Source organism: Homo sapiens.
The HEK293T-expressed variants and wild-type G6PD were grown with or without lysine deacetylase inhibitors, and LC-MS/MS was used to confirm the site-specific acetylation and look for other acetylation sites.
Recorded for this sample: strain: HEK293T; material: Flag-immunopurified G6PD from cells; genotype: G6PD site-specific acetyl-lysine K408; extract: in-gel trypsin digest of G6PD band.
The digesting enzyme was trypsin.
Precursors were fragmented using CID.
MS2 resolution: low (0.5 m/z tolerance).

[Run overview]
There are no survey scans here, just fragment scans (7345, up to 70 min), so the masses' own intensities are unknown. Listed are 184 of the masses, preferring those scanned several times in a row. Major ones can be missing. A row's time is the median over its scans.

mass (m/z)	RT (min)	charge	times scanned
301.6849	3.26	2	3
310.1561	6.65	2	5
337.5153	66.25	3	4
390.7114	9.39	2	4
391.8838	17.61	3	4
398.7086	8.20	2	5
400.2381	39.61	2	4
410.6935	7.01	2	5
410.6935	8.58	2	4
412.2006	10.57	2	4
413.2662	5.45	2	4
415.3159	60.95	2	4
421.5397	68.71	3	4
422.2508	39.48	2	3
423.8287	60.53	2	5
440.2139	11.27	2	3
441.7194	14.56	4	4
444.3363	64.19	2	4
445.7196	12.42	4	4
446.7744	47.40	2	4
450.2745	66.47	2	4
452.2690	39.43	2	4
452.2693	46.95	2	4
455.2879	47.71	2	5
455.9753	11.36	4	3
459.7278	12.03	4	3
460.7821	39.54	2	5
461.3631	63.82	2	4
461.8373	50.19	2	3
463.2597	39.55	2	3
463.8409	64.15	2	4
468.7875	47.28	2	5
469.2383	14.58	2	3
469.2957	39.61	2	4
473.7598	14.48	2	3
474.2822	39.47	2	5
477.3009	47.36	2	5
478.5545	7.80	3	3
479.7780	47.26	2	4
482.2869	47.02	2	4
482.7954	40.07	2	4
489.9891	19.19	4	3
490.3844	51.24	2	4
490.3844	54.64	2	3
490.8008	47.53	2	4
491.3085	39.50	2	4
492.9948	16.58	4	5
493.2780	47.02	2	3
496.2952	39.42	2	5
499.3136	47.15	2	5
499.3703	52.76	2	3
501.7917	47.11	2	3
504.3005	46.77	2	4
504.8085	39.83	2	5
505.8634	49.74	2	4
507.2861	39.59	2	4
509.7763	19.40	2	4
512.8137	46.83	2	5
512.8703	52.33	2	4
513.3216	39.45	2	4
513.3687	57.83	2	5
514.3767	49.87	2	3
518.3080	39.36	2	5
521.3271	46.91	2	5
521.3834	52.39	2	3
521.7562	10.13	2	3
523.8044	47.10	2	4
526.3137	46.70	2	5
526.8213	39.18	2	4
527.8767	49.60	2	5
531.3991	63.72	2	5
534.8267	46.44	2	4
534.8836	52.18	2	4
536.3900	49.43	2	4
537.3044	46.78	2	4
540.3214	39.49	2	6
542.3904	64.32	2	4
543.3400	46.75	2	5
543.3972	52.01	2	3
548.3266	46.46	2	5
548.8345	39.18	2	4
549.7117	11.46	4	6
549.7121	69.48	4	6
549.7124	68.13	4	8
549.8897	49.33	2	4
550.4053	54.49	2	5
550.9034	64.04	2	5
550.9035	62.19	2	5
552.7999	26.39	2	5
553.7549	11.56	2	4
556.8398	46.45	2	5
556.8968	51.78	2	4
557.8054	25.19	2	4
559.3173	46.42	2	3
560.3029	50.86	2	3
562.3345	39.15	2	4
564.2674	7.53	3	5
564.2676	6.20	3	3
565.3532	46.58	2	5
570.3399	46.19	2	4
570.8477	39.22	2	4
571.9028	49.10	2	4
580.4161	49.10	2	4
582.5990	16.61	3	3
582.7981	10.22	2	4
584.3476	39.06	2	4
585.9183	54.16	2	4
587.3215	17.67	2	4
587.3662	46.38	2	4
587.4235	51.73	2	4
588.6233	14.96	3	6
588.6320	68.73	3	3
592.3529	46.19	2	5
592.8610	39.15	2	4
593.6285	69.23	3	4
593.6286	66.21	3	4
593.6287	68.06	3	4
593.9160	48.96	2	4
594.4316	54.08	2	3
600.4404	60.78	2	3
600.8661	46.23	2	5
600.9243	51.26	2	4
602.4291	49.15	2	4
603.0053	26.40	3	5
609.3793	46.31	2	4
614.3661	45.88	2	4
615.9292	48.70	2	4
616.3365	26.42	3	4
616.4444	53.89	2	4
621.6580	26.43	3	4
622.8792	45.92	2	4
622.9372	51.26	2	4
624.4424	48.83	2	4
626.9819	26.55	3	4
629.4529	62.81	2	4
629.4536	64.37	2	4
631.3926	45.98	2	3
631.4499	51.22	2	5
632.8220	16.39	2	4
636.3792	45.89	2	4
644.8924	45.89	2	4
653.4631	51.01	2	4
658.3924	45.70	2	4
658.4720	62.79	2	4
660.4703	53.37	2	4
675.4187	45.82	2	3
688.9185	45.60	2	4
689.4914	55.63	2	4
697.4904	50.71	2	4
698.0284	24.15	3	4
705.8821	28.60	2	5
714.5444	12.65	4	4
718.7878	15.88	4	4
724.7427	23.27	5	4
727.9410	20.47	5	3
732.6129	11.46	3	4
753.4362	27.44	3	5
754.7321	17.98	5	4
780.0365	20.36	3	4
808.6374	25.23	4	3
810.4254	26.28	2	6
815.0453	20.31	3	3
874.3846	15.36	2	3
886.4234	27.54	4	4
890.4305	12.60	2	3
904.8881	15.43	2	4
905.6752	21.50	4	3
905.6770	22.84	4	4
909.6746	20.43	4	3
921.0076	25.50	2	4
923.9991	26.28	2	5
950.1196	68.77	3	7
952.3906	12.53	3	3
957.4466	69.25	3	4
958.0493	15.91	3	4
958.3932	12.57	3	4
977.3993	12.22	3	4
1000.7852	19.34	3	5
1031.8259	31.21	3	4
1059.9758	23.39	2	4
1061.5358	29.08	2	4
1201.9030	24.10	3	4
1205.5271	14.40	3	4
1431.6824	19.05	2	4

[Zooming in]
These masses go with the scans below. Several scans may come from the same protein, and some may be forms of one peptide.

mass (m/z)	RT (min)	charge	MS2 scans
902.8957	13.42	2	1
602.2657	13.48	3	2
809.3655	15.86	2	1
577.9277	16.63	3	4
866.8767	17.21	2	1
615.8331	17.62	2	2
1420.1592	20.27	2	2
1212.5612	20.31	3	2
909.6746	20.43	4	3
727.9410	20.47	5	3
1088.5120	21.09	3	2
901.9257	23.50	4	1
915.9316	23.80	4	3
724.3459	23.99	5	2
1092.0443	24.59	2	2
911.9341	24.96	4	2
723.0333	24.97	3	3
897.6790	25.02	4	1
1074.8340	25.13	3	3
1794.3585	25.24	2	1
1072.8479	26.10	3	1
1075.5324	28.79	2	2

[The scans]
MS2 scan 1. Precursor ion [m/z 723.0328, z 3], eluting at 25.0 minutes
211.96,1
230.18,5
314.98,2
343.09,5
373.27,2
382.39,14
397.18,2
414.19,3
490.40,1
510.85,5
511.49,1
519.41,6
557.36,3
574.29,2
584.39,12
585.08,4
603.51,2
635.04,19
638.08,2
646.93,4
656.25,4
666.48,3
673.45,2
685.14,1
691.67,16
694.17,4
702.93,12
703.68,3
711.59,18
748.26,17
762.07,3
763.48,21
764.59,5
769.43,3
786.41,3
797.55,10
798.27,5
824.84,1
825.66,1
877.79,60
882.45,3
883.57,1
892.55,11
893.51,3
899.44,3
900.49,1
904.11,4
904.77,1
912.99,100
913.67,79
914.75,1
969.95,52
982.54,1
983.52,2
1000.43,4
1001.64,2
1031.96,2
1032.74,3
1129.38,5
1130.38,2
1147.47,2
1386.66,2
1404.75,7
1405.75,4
Match: DNIAC(cam)VILTFKEPFGTEGR
Reliability: 99%
Other contenders: none found
Source protein: Glucose-6-phosphate 1-dehydrogenase (G6PD, P11413)
Peak labels: {"b2": 230.18, "y7²⁺": 382.39, "b4": 414.19, "y9²⁺": 510.85, "y5": 519.41, "b5-NH3": 557.36, "y10²⁺": 584.39, "y11²⁺": 635.04, "y17³⁺": 646.93, "b6-NH3": 656.25, "y6": 666.48, "y12²⁺": 691.67, "b12-H2O²⁺": 694.17, "b12²⁺": 702.93, "y13²⁺": 748.26, "y7": 763.48, "y7+i": 764.59, "b7-NH3": 769.43, "b7": 786.41, "y14²⁺": 797.55, "y15²⁺": 877.79, "b8-NH3": 882.45, "b8-NH3+i": 883.57, "y8": 892.55, "y8+i": 893.51, "b8": 899.44, "b8+i": 900.49, "y16²⁺": 912.99, "y17²⁺": 969.95, "b9": 1000.43, "b12": 1404.75, "b12+i": 1405.75}

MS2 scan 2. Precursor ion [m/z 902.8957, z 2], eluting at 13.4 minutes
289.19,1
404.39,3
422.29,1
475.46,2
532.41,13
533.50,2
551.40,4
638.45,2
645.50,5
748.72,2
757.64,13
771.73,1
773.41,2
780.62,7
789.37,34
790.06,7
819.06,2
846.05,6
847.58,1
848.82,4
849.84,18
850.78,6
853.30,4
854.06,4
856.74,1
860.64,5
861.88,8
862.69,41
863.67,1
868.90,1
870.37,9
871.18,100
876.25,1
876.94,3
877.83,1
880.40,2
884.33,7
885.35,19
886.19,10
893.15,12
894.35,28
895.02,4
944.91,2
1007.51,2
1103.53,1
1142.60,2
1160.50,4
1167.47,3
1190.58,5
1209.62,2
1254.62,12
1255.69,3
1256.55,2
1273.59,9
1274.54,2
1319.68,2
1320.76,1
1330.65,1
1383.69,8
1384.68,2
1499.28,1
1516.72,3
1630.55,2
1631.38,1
Match: NIH(cam)ESC(cam)M(ox)SQIGWNR
Reliability: 75%
Other contenders: something else 25%
Source protein: Glucose-6-phosphate 1-dehydrogenase (G6PD, P11413), if the peptide is right
Peak labels: {"b3-H2O": 404.39, "b3": 422.29, "y3": 475.46, "y4": 532.41, "b4": 551.40, "b5": 638.45, "y5": 645.50, "y6": 773.41, "y12²⁺": 789.37, "y13²⁺": 846.05, "y7": 860.64, "p-H2O²⁺": 894.35, "y8": 1007.51, "b9-H2O": 1142.60, "b9": 1160.50, "y9": 1167.47, "y10": 1254.62, "b10": 1273.59, "b10+i": 1274.54, "b11": 1330.65, "y11": 1383.69, "y11+i": 1384.68, "b12": 1516.72}

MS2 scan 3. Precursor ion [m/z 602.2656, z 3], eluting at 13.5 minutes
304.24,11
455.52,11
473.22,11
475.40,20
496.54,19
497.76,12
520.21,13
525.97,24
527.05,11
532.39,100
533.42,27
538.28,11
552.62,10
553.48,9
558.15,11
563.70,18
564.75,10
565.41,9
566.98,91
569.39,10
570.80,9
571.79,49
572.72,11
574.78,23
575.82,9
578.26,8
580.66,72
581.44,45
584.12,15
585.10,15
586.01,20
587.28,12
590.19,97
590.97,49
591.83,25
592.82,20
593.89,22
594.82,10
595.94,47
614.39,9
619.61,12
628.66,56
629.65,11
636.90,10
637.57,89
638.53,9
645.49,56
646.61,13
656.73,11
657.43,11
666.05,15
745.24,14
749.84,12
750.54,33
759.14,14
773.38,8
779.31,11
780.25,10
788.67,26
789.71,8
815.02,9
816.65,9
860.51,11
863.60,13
Match: NIH(cam)ESC(cam)M(ox)SQIGWNR
Reliability: 35%
Other contenders: NIHE(cam)SC(cam)M(ox)SQIGWNR 20%; (cam)-NIHESC(cam)M(ox)SQIGWNR 15%; something else 30%
Too few site-determining ions to place the modification firmly.
Source protein: Glucose-6-phosphate 1-dehydrogenase (G6PD, P11413), if the peptide is right
Peak labels (first sequence): {"b7²⁺": 473.22, "y3": 475.40, "y4": 532.39, "y4+i": 533.42, "b9²⁺": 580.66, "b10²⁺": 637.57, "y5": 645.49, "y5+i": 646.61, "b11²⁺": 666.05, "b12²⁺": 759.14, "y6": 773.38, "y7": 860.51}

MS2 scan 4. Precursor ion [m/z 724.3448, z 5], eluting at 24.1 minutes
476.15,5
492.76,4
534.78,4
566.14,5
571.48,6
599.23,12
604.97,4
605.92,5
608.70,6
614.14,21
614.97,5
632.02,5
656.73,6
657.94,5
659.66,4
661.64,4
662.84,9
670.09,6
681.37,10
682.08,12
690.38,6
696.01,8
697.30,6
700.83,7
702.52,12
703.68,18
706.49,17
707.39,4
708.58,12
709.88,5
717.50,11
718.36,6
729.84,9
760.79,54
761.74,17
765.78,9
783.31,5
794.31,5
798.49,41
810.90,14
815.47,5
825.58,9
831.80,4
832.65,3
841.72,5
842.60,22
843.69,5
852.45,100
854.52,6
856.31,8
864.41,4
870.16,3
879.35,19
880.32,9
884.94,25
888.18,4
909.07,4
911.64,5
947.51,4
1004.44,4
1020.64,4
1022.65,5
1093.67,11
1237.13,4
Match: no confident match

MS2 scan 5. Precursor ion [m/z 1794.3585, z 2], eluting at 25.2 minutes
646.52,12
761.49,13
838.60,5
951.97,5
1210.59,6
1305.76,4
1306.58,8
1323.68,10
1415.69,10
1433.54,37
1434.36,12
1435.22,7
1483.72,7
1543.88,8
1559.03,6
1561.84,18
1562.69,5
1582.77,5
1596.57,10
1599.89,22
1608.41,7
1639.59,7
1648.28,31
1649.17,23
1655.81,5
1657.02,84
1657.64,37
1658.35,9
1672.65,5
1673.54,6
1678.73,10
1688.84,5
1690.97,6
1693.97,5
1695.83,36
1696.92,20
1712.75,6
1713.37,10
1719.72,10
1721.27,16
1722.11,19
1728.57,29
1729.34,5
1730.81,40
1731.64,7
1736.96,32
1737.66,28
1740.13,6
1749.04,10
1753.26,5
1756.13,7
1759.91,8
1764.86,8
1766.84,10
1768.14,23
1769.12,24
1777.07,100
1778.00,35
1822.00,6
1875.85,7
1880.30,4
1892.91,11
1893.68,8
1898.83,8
Match: DVMQNHLLQMLC(cam)LVAMEKPASTNSDDVRDEK
Reliability: 99%
Other contenders: none found
Source protein: Glucose-6-phosphate 1-dehydrogenase (G6PD, P11413)
Peak labels: {"y5": 646.52, "y6": 761.49, "b7": 838.60, "b10": 1210.59, "b11-H2O": 1305.76, "b11-NH3": 1306.58, "b11": 1323.68, "y13-H2O": 1415.69, "y13": 1433.54, "y13+i": 1434.36, "b12": 1483.72, "y14-H2O": 1543.88, "y14": 1561.84, "y14+i": 1562.69, "b13": 1596.57, "b29²⁺": 1657.02, "b14-NH3": 1678.73, "y15": 1690.97, "b14": 1695.83, "b14+i": 1696.92, "b30²⁺": 1721.27, "y30²⁺": 1736.96, "b15-H2O": 1749.04, "b15": 1766.84, "y16": 1822.00, "y17-NH3": 1875.85, "y17": 1892.91}

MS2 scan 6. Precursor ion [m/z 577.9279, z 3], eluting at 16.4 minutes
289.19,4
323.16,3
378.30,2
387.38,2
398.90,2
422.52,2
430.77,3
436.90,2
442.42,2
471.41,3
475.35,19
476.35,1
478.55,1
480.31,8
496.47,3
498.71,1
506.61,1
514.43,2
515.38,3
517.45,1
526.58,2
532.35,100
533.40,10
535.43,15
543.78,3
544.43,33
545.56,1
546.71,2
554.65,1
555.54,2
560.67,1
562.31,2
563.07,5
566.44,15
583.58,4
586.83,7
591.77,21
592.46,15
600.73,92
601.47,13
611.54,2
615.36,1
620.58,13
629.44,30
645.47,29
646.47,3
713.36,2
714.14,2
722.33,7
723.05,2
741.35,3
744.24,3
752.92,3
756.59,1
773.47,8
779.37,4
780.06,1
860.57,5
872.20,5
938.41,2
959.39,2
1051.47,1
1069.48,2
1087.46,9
Match: NIHESC(cam)MSQIGWNR
Reliability: 99%
Other contenders: none found
Source protein: Glucose-6-phosphate 1-dehydrogenase (G6PD, P11413)
Peak labels: {"y2": 289.19, "y6²⁺": 387.38, "y7²⁺": 430.77, "y3": 475.35, "y3+i": 476.35, "b8²⁺": 480.31, "y4-NH3": 515.38, "y4": 532.35, "y4+i": 533.40, "b9-H2O²⁺": 535.43, "b9²⁺": 544.43, "b10-H2O²⁺": 591.77, "b10²⁺": 600.73, "b11²⁺": 629.44, "y5": 645.47, "y5+i": 646.47, "b12²⁺": 722.33, "b6": 741.35, "y12²⁺": 752.92, "y6": 773.47, "b13²⁺": 779.37, "y7": 860.57, "b9": 1087.46}

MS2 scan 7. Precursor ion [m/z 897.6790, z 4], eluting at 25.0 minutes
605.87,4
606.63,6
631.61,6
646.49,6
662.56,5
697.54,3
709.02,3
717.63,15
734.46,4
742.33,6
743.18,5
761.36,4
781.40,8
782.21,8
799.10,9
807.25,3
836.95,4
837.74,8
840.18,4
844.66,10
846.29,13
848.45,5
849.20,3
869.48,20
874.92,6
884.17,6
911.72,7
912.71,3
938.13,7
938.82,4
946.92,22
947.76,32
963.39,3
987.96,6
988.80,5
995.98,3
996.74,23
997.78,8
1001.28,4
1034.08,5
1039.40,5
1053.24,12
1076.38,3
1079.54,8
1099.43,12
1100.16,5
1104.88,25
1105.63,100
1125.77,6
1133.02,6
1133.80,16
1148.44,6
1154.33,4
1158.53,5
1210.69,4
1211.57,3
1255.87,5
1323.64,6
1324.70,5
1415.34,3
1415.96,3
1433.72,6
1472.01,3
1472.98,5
Same neutral mass as scan 5, in a different charge state and at about the same time. The peaks in common include scan 5's b10, b11, y5, y6 and y13.
Match: DVMQNHLLQMLC(cam)LVAMEKPASTNSDDVRDEK
Reliability: 99%
Other contenders: none found
Source protein: Glucose-6-phosphate 1-dehydrogenase (G6PD, P11413)
Peak labels: {"y5": 646.49, "y13²⁺": 717.63, "y6": 761.36, "y14²⁺": 781.40, "b13²⁺": 799.10, "y15²⁺": 846.29, "b15²⁺": 884.17, "y17²⁺": 946.92, "y8": 963.39, "y18²⁺": 996.74, "y19²⁺": 1053.24, "b9": 1079.54, "b29³⁺": 1104.88, "y20²⁺": 1133.02, "b10": 1210.69, "b10+i": 1211.57, "b11": 1323.64, "b11+i": 1324.70, "y13": 1433.72}

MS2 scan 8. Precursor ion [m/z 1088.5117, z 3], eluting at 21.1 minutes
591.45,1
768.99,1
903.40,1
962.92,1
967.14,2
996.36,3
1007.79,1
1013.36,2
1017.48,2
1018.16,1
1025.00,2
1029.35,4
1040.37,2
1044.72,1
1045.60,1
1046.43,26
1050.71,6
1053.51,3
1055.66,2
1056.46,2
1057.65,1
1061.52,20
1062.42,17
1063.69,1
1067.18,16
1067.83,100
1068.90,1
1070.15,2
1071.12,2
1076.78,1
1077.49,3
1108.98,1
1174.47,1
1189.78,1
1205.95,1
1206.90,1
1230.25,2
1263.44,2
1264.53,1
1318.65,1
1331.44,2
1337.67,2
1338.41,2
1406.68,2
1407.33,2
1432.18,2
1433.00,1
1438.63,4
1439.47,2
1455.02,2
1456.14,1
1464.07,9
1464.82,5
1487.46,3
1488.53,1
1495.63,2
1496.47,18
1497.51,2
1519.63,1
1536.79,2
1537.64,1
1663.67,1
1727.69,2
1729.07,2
Match: DVM(diox)QNHLLQMLC(cam)LVAM(ox)EKPASTNSDDVR
Reliability: 20%
Other contenders: DVMQNHLLQM(diox)LC(cam)LVAM(ox)EKPASTNSDDVR 15%; something else 65%
Too few site-determining ions to place the modification firmly.
Source protein: Glucose-6-phosphate 1-dehydrogenase (G6PD, P11413), if the peptide is right
Peak labels (first sequence): {"y26³⁺": 1017.48, "y10": 1061.52, "y10+i": 1062.42, "y19-H2O²⁺": 1067.83, "y19²⁺": 1077.49, "b25²⁺": 1438.63, "b26²⁺": 1495.63}

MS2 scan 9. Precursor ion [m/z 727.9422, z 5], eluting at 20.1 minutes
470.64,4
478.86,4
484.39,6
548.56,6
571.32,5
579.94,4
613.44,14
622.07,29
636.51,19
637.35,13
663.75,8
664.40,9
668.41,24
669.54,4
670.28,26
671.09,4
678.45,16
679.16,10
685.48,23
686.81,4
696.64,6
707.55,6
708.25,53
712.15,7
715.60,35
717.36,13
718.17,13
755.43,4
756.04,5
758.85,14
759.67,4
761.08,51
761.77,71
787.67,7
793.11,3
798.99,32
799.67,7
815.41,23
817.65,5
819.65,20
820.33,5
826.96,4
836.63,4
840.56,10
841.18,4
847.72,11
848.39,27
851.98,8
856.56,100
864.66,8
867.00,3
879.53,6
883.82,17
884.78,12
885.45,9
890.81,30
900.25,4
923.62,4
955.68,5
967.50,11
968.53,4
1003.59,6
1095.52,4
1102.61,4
Match: no peptide assigned

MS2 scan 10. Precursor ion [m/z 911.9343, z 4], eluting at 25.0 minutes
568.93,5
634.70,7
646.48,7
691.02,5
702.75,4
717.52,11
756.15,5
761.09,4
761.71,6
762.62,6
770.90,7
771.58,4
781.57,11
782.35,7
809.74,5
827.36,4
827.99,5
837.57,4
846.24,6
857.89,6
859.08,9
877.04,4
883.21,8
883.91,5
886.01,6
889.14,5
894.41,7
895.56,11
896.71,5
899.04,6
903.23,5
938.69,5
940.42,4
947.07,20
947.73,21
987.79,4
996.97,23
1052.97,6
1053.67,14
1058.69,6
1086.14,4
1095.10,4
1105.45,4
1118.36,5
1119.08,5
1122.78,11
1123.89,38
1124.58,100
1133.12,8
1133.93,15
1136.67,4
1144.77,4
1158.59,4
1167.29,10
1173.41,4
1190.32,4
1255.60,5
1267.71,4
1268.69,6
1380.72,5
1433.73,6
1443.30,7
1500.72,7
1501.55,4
Match: DVMQNH(cam)LLQMLC(cam)LVAMEKPASTNSDDVRDEK
Reliability: 25%
Other contenders: DVM(cam)QNHLLQMLC(cam)LVAMEKPASTNSDDVRDEK 20%; D(cam)VMQNHLLQMLC(cam)LVAMEKPASTNSDDVRDEK 20%; (cam)-DVMQNHLLQMLC(cam)LVAMEKPASTNSDDVRDEK 15%; something else 20%
Too few site-determining ions to place the modification firmly.
Source protein: Glucose-6-phosphate 1-dehydrogenase (G6PD, P11413)
Peak labels (first sequence): {"y5": 646.48, "y13²⁺": 717.52, "y14²⁺": 781.57, "b7": 895.56, "b7+i": 896.71, "y17²⁺": 947.07, "y18²⁺": 996.97, "b29³⁺ or y20-H2O²⁺": 1123.89, "y20²⁺": 1133.12, "b9": 1136.67, "b30³⁺": 1167.29, "b10": 1267.71, "b11": 1380.72, "y13": 1433.73}

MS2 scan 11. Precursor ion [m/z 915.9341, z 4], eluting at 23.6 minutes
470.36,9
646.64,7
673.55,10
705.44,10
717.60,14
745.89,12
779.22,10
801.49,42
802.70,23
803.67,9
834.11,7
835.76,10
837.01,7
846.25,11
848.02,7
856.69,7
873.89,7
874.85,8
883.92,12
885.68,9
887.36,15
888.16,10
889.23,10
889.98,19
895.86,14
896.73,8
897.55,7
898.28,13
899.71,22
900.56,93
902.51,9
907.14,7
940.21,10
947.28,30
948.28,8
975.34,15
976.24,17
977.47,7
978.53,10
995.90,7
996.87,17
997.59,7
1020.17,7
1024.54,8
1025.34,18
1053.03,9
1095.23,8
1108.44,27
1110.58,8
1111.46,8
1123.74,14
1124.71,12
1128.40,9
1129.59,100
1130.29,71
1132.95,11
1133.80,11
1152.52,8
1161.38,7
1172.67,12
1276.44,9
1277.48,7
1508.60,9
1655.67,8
Match: unknown

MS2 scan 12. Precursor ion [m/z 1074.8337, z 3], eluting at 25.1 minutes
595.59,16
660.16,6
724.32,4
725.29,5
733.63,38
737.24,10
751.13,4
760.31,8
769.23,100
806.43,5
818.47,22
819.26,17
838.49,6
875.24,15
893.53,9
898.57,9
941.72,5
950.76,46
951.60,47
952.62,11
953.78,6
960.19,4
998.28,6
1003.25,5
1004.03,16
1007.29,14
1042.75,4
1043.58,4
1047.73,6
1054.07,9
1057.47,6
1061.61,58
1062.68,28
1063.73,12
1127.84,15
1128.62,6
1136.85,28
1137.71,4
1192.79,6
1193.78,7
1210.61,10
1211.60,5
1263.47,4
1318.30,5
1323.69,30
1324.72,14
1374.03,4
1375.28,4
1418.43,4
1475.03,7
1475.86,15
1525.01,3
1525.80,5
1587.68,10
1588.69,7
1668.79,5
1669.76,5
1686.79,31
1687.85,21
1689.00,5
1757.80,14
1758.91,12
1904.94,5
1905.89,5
Relative to scan 7, the neutral mass is about 365.21 Da lighter. Shared peaks include that scan's b10 and b11. Moved by the same mass, divided by the ion's charge: scan 7's y20²⁺ to 950.76 (y17²⁺ here).
Match: DVMQNHLLQMLC(triox)LVAM(ox)EKPASTNSDDVR
Reliability: 85%
Other contenders: something else 15%
Source protein: Glucose-6-phosphate 1-dehydrogenase (G6PD, P11413)
Peak labels: {"y11²⁺": 595.59, "b6": 725.29, "y13²⁺": 733.63, "y14²⁺": 769.23, "y7": 806.43, "y15²⁺": 818.47, "b7": 838.49, "y16²⁺": 875.24, "y8": 893.53, "y17²⁺": 950.76, "b8": 951.60, "b8+i": 952.62, "y18²⁺": 1007.29, "y10": 1061.61, "y10+i": 1062.68, "y20²⁺": 1136.85, "b10": 1210.61, "b10+i": 1211.60, "y23²⁺": 1318.30, "b11": 1323.69, "b11+i": 1324.72, "y24²⁺": 1375.28, "b27²⁺": 1525.01, "b13": 1587.68, "b13+i": 1588.69, "b14-H2O": 1668.79, "b14": 1686.79, "b14+i": 1687.85, "b15": 1757.80, "b15+i": 1758.91, "b16": 1904.94, "b16+i": 1905.89}

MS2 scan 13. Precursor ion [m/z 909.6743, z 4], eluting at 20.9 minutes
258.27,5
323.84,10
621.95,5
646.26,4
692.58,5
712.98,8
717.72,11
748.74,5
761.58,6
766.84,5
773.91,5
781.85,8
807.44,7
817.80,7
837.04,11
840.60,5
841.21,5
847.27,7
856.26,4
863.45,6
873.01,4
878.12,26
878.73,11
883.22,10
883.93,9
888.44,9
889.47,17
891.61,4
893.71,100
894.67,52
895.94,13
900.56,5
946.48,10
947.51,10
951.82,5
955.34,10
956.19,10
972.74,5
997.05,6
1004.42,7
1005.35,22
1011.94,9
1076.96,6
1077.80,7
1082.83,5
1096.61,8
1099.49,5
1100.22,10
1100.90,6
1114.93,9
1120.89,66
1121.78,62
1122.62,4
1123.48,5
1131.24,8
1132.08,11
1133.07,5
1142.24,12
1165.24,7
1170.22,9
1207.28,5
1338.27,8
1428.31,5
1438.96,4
Match: DVMQNHLLQM(diox)LC(cam)LVAM(ox)EKPASTNSDDVRDEK
Reliability: 25%
Other contenders: DVM(diox)QNHLLQMLC(cam)LVAM(ox)EKPASTNSDDVRDEK 10%; something else 65%
Too few site-determining ions to place the modification firmly.
Source protein: Glucose-6-phosphate 1-dehydrogenase (G6PD, P11413), if the peptide is right
Peak labels (first sequence): {"y2-H2O": 258.27, "y5²⁺": 323.84, "b10²⁺": 621.95, "y5": 646.26, "y13²⁺": 717.72, "y15-H2O²⁺": 837.04, "y23³⁺": 895.94, "y17²⁺": 955.34, "y18²⁺": 1004.42, "b29³⁺": 1120.89, "y20-H2O²⁺": 1132.08}

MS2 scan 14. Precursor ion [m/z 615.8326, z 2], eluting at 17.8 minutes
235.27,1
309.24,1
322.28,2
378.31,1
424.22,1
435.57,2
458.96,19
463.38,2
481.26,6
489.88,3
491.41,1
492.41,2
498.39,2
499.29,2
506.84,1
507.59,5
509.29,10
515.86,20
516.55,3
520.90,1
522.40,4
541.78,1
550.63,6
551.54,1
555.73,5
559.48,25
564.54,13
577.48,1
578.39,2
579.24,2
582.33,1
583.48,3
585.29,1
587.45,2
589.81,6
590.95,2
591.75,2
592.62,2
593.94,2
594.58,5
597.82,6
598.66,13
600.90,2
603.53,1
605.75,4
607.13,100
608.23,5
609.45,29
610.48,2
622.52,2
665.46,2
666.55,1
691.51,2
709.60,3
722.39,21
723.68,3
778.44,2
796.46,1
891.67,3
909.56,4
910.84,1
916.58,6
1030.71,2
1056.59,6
Match: LSNH(cam)ISSLFR
Reliability: 90%
Other contenders: none found
Source protein: Glucose-6-phosphate 1-dehydrogenase (G6PD, P11413)
Peak labels: {"y2": 322.28, "y7²⁺": 458.96, "a4": 481.26, "b4": 509.29, "y8²⁺": 515.86, "y4": 522.40, "y9²⁺": 559.48, "p-H2O²⁺": 607.13, "y5": 609.45, "y5+i": 610.48, "b5": 622.52, "y6": 722.39, "b7-H2O": 778.44, "b8-H2O": 891.67, "b8": 909.56, "y7": 916.58, "y8": 1030.71, "b9": 1056.59}

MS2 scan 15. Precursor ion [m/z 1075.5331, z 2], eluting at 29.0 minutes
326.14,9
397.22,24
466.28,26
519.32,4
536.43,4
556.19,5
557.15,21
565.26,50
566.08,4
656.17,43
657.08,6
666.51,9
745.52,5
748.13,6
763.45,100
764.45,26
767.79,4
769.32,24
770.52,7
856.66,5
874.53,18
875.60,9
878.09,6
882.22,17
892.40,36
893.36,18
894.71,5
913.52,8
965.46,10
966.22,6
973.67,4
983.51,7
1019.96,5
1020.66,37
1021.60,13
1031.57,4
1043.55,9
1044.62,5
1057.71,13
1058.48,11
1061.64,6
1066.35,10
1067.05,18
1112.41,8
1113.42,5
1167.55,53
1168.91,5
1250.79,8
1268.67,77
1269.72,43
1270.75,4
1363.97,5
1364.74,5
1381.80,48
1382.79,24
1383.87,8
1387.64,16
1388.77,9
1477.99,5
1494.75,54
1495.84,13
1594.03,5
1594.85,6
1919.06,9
Against scan 1, the neutral mass is about 17.02 Da lighter. Recurring here: scan 1's y5, y6, y7, y8 and y13²⁺. Moved by the same mass: scan 1's b4 to 397.22, b7 to 769.32, b8 to 882.22, b9 to 983.51, b12 to 1387.64.
Match: DN(-nh3)IAC(cam)VILTFKEPFGTEGR
Reliability: 70%
Other contenders: something else 30%
Source protein: Glucose-6-phosphate 1-dehydrogenase (G6PD, P11413), if the peptide is right
Peak labels: {"b3": 326.14, "b4": 397.22, "y5": 519.32, "b5": 557.15, "b6": 656.17, "b6+i": 657.08, "y6": 666.51, "y7-H2O": 745.52, "y13²⁺": 748.13, "y7": 763.45, "y7+i": 764.45, "b7": 769.32, "y8-H2O": 874.53, "y8-H2O+i": 875.60, "b8": 882.22, "y8": 892.40, "y8+i": 893.36, "b9-H2O": 965.46, "b9": 983.51, "y9": 1020.66, "y9+i": 1021.60, "p-H2O²⁺": 1066.35, "b10-H2O": 1112.41, "y10": 1167.55, "y11": 1268.67, "y11+i": 1269.72, "y12-NH3": 1364.74, "y12": 1381.80, "y12+i": 1382.79, "b12": 1387.64, "b12+i": 1388.77, "y13": 1494.75, "y13+i": 1495.84, "y14": 1594.03, "y14+i": 1594.85, "b17": 1919.06}

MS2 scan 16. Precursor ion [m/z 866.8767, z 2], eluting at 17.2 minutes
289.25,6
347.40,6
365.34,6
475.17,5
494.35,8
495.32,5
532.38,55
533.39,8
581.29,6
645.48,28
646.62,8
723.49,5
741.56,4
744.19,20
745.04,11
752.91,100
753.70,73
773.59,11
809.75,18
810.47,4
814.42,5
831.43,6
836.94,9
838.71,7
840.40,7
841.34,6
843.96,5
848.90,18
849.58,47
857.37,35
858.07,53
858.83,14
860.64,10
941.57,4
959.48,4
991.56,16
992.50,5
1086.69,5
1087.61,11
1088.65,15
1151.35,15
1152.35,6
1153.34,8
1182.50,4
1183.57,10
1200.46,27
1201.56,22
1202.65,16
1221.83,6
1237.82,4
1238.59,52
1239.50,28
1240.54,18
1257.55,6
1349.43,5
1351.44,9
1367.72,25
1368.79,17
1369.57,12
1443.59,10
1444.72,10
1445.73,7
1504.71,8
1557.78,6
Match: NIHESC(cam)MSQIGWNR via the M+1 peak
Reliability: 90%
Other contenders: none found
Source protein: Glucose-6-phosphate 1-dehydrogenase (G6PD, P11413)
Peak labels: {"y2": 289.25, "b3-H2O": 347.40, "b3": 365.34, "b4": 494.35, "y4": 532.38, "y4+i": 533.39, "b5": 581.29, "y5": 645.48, "y5+i": 646.62, "b6-H2O": 723.49, "b6": 741.56, "y12²⁺": 752.91, "y6": 773.59, "y13²⁺": 809.75, "p-H2O²⁺": 857.37, "y7": 860.64, "b8-H2O": 941.57, "b8": 959.48, "y8": 991.56, "y8+i": 992.50, "b9": 1087.61, "b10-H2O": 1182.50, "b10-NH3": 1183.57, "b10": 1200.46, "b10+i": 1201.56, "y10": 1238.59, "y10+i": 1239.50, "b11": 1257.55, "y11": 1367.72, "y11+i": 1368.79, "b12": 1443.59, "b12+i": 1444.72, "y12": 1504.71, "b13": 1557.78}

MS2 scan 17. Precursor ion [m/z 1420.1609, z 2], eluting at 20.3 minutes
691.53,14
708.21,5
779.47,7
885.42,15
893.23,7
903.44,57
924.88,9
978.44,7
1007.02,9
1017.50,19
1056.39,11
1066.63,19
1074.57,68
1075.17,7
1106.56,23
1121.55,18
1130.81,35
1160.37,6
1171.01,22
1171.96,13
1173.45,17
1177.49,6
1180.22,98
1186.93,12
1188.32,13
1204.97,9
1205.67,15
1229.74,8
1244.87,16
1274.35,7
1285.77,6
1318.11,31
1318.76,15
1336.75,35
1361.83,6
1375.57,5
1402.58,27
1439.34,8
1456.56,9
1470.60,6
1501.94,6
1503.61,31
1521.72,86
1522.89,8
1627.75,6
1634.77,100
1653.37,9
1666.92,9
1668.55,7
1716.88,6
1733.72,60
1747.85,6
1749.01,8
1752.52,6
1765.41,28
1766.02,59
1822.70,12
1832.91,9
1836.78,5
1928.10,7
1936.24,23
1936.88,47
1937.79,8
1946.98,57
Match: C(triox)ISEVQANNVVLGQYVGNPDGEGEATK
Reliability: 85%
Other contenders: something else 15%
Source protein: Glucose-6-phosphate 1-dehydrogenase (G6PD, P11413)
Peak labels: {"y7": 691.53, "b6": 708.21, "b7": 779.47, "y9-H2O": 885.42, "b8": 893.23, "y9": 903.44, "y10": 1017.50, "y11-H2O": 1056.39, "y21²⁺": 1066.63, "y11": 1074.57, "b10": 1106.56, "y22-H2O²⁺": 1121.55, "y22²⁺": 1130.81, "y12": 1173.45, "a11": 1177.49, "y23²⁺": 1180.22, "b11": 1205.67, "y24²⁺": 1244.87, "b12": 1318.76, "y13": 1336.75, "b13": 1375.57, "b14": 1503.61, "y15": 1521.72, "y15+i": 1522.89, "y16": 1634.77, "b15": 1666.92, "y17-NH3": 1716.88, "y17": 1733.72, "b16-H2O": 1747.85, "b16-NH3": 1749.01, "b16": 1766.02, "b17": 1822.70, "y18": 1832.91, "b18": 1936.88, "b18+i": 1937.79, "y19": 1946.98}

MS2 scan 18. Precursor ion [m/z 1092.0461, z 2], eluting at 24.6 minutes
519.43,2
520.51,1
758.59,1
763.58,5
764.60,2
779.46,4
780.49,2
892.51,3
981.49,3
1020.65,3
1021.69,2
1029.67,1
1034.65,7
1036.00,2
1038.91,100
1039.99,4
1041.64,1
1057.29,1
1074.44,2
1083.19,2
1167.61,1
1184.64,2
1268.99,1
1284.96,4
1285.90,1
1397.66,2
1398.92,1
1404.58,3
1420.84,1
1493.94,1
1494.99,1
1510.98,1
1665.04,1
Match: no confident match

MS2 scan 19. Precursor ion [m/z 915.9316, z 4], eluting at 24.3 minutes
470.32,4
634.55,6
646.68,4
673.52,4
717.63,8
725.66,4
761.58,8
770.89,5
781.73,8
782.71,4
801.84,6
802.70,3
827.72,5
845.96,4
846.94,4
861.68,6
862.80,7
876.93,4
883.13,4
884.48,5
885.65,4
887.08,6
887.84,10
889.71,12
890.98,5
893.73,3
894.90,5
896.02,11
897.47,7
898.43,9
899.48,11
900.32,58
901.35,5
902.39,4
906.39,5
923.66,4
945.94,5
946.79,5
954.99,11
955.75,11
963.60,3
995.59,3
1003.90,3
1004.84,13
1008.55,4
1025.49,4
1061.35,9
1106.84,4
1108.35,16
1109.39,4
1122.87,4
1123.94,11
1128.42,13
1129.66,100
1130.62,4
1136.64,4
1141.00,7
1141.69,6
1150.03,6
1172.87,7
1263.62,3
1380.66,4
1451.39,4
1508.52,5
Match: DVMQNH(cam)LLQMLC(cam)LVAM(ox)EKPASTNSDDVRDEK
Reliability: 25%
Other contenders: (cam)-DVMQNHLLQMLC(cam)LVAM(ox)EKPASTNSDDVRDEK 15%; DVM(cam)QNHLLQMLC(cam)LVAM(ox)EKPASTNSDDVRDEK 15%; D(cam)VMQNHLLQMLC(cam)LVAM(ox)EKPASTNSDDVRDEK 10%; something else 35%
Too few site-determining ions to place the modification firmly.
Source protein: Glucose-6-phosphate 1-dehydrogenase (G6PD, P11413), if the peptide is right
Peak labels (first sequence): {"y13²⁺": 717.63, "y6": 761.58, "y15²⁺": 845.96, "b23³⁺": 900.32, "y17²⁺": 954.99, "y8": 963.60, "y18²⁺": 1004.84, "b8": 1008.55, "y19²⁺": 1061.35, "b29³⁺": 1129.66, "b9": 1136.64, "y20²⁺": 1141.00, "b11": 1380.66}

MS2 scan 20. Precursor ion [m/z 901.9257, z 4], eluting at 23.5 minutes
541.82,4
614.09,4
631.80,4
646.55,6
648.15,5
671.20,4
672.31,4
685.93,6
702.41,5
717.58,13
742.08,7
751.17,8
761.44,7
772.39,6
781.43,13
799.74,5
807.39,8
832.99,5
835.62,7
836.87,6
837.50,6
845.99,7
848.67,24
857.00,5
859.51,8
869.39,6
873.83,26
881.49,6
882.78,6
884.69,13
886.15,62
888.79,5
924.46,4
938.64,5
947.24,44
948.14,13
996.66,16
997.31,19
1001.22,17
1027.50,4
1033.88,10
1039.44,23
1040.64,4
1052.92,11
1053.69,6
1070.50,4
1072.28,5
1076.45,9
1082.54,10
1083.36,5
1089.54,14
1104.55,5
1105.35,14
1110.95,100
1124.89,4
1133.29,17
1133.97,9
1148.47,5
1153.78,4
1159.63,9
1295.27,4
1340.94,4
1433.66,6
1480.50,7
Match: DVM(ox)QN(deam)HLLQMLC(cam)LVAMEKPASTNSDDVRDEK
Reliability: 35%
Other contenders: DVM(ox)Q(deam)NHLLQMLC(cam)LVAMEKPASTNSDDVRDEK 30%; DVM(ox)QNHLLQ(deam)MLC(cam)LVAMEKPASTNSDDVRDEK 15%; DVMQ(deam)NHLLQM(ox)LC(cam)LVAMEKPASTNSDDVRDEK 15%
Too few site-determining ions to place the modification firmly.
Source protein: Glucose-6-phosphate 1-dehydrogenase (G6PD, P11413)
Peak labels (first sequence): {"y13²⁺": 717.58, "y6": 761.44, "y14²⁺": 781.43, "b13²⁺": 807.39, "y15²⁺": 845.99, "b14²⁺": 857.00, "y7-NH3": 859.51, "y17²⁺": 947.24, "y18²⁺": 996.66, "y26³⁺": 1001.22, "y27³⁺": 1039.44, "y19²⁺": 1052.92, "b29³⁺": 1110.95, "y20²⁺": 1133.29, "y13": 1433.66}

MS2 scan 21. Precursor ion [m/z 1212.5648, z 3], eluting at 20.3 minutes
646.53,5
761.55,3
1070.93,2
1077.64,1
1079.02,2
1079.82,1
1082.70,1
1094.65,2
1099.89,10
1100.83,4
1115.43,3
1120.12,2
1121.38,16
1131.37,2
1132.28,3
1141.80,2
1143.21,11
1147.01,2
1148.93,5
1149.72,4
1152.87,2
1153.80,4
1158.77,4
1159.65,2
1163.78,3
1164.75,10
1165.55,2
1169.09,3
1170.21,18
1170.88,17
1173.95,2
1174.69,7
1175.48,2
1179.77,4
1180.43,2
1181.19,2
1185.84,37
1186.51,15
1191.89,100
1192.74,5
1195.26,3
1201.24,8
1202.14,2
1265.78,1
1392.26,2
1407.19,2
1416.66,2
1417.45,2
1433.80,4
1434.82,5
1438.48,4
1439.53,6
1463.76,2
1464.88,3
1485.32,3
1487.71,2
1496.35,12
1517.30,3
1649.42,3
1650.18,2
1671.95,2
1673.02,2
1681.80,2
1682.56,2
Match: DVMQNHLLQM(diox)LC(cam)LVAM(ox)EKPASTNSDDVRDEK
Reliability: 15%
Other contenders: DVM(diox)QNHLLQMLC(cam)LVAM(ox)EKPASTNSDDVRDEK 10%; DVM(ox)QNHLLQM(diox)LC(cam)LVAMEKPASTNSDDVRDEK 10%; something else 65%
Too few site-determining ions to place the modification firmly.
Source protein: Glucose-6-phosphate 1-dehydrogenase (G6PD, P11413), if the peptide is right
Peak labels (first sequence): {"y5": 646.53, "y6": 761.55, "b20²⁺": 1185.84, "y13": 1433.80, "y13+i": 1434.82, "b25²⁺": 1438.48}

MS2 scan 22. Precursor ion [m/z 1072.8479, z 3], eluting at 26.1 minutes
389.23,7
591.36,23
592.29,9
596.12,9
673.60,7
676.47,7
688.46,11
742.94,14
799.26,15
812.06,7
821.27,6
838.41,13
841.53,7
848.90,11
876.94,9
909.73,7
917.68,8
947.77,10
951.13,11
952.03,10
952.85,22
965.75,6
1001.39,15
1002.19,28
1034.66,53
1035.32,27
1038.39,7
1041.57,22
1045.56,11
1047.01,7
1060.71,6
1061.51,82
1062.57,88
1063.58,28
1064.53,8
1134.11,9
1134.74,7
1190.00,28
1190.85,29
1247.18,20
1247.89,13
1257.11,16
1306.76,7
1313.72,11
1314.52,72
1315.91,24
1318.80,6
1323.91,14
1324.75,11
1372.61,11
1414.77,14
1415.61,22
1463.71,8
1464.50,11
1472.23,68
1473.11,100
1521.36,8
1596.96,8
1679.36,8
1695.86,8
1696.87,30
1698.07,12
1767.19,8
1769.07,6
Compared with scan 7, the neutral mass is about 371.17 Da lighter. Shared peaks include that scan's b11 and b13²⁺. Shifted by that mass, divided by the ion's charge: that scan's y13 to 1062.57 (y10 here), y14²⁺ to 596.12 (y11²⁺ here), y20²⁺ to 947.77 (y17²⁺ here).
Match: DVMQNHLLQMLC(cam)LVAMEKPASTN(deam)SDDVR
Reliability: 80%
Other contenders: something else 20%
Source protein: Glucose-6-phosphate 1-dehydrogenase (G6PD, P11413), if the peptide is right
Peak labels: {"y3": 389.23, "y5": 591.36, "y5+i": 592.29, "y11²⁺": 596.12, "y6-H2O": 688.46, "b13²⁺": 799.26, "b7": 838.41, "b14²⁺": 848.90, "y17²⁺": 947.77, "y27³⁺": 1034.66, "y10-NH3": 1045.56, "y19-H2O²⁺": 1060.71, "b9-H2O": 1061.51, "y10": 1062.57, "y10+i": 1063.58, "y21²⁺": 1190.00, "b23²⁺": 1313.72, "b11": 1323.91, "b11+i": 1324.75, "y24²⁺": 1372.61, "b25²⁺": 1414.77, "b26²⁺": 1472.23, "b13": 1596.96, "b14": 1695.86, "b15": 1767.19}

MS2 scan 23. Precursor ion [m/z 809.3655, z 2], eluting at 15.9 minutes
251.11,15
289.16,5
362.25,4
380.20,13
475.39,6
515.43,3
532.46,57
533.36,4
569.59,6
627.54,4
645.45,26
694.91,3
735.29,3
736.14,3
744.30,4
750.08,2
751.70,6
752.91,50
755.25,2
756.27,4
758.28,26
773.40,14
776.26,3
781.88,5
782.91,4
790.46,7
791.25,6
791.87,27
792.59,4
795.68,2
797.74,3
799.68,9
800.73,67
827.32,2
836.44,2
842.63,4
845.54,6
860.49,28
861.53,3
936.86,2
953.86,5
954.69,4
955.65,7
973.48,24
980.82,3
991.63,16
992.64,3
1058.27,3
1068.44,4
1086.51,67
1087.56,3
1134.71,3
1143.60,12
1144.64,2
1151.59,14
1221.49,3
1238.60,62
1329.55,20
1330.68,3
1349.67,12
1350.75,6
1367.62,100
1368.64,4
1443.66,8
Compared with scan 6, the neutral mass is about 114.05 Da lighter. Shared peaks include scan 6's y2, y3, y4, y5, y6, y7 and y12²⁺. Shifted by that mass: that scan's b9 to 973.48 (b8 here).
Match: IHESC(cam)MSQIGWNR
Reliability: 99%
Other contenders: none found
Source protein: Glucose-6-phosphate 1-dehydrogenase (G6PD, P11413)
Peak labels: {"b2": 251.11, "y2": 289.16, "b3-H2O": 362.25, "b3": 380.20, "y3": 475.39, "y4": 532.46, "y4+i": 533.36, "y5": 645.45, "y12²⁺": 752.91, "b6": 758.28, "y6": 773.40, "p-H2O²⁺": 800.73, "b7-H2O": 827.32, "b7": 845.54, "y7": 860.49, "y7+i": 861.53, "b8": 973.48, "y8": 991.63, "y8+i": 992.64, "b9-H2O": 1068.44, "b9": 1086.51, "b9+i": 1087.56, "b10": 1143.60, "b10+i": 1144.64, "y9": 1151.59, "y10-NH3": 1221.49, "y10": 1238.60, "b11": 1329.55, "b11+i": 1330.68, "y11-H2O": 1349.67, "y11-H2O+i": 1350.75, "y11": 1367.62, "y11+i": 1368.64, "b12": 1443.66}

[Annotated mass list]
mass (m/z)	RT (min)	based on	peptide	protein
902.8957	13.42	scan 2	NIH(cam)ESC(cam)M(ox)SQIGWNR (uncertain)	G6PD, if the peptide is right
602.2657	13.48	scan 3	NIH(cam)ESC(cam)M(ox)SQIGWNR (only a guess)	G6PD, if the peptide is right
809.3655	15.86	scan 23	IHESC(cam)MSQIGWNR	G6PD
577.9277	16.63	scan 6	NIHESC(cam)MSQIGWNR	G6PD
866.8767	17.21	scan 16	NIHESC(cam)MSQIGWNR via the M+1 peak	G6PD
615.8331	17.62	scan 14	LSNH(cam)ISSLFR	G6PD
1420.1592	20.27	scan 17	C(triox)ISEVQANNVVLGQYVGNPDGEGEATK	G6PD
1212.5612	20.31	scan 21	DVMQNHLLQM(diox)LC(cam)LVAM(ox)EKPASTNSDDVRDEK (only a guess)	G6PD, if the peptide is right
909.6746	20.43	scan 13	DVMQNHLLQM(diox)LC(cam)LVAM(ox)EKPASTNSDDVRDEK (only a guess)	G6PD, if the peptide is right
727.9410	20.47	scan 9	unknown	-
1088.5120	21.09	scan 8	DVM(diox)QNHLLQMLC(cam)LVAM(ox)EKPASTNSDDVR (only a guess)	G6PD, if the peptide is right
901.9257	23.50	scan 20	DVM(ox)QN(deam)HLLQMLC(cam)LVAMEKPASTNSDDVRDEK (site uncertain)	G6PD
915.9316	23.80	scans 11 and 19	DVMQNH(cam)LLQMLC(cam)LVAM(ox)EKPASTNSDDVRDEK (only a guess)	G6PD, if the peptide is right
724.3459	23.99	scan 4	unknown	-
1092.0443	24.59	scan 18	unknown	-
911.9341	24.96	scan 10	DVMQNH(cam)LLQMLC(cam)LVAMEKPASTNSDDVRDEK (site uncertain)	G6PD
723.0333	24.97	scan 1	DNIAC(cam)VILTFKEPFGTEGR	G6PD
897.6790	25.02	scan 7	DVMQNHLLQMLC(cam)LVAMEKPASTNSDDVRDEK	G6PD
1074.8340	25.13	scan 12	DVMQNHLLQMLC(triox)LVAM(ox)EKPASTNSDDVR	G6PD
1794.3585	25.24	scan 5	DVMQNHLLQMLC(cam)LVAMEKPASTNSDDVRDEK	G6PD
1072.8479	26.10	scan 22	DVMQNHLLQMLC(cam)LVAMEKPASTN(deam)SDDVR (uncertain)	G6PD, if the peptide is right
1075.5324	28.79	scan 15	DN(-nh3)IAC(cam)VILTFKEPFGTEGR (uncertain)	G6PD, if the peptide is right

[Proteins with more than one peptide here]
- Scans 1, 5, 6, 7, 10, 12, 14, 16, 17, 20 and 23: 7 peptides of Glucose-6-phosphate 1-dehydrogenase (G6PD, P11413). These scans cover residues 153-166, 183-192, 228-246, 258-288 and 294-320 of its 515 residues. Scans 2, 3, 8, 13, 15, 19, 21 and 22 may belong here too.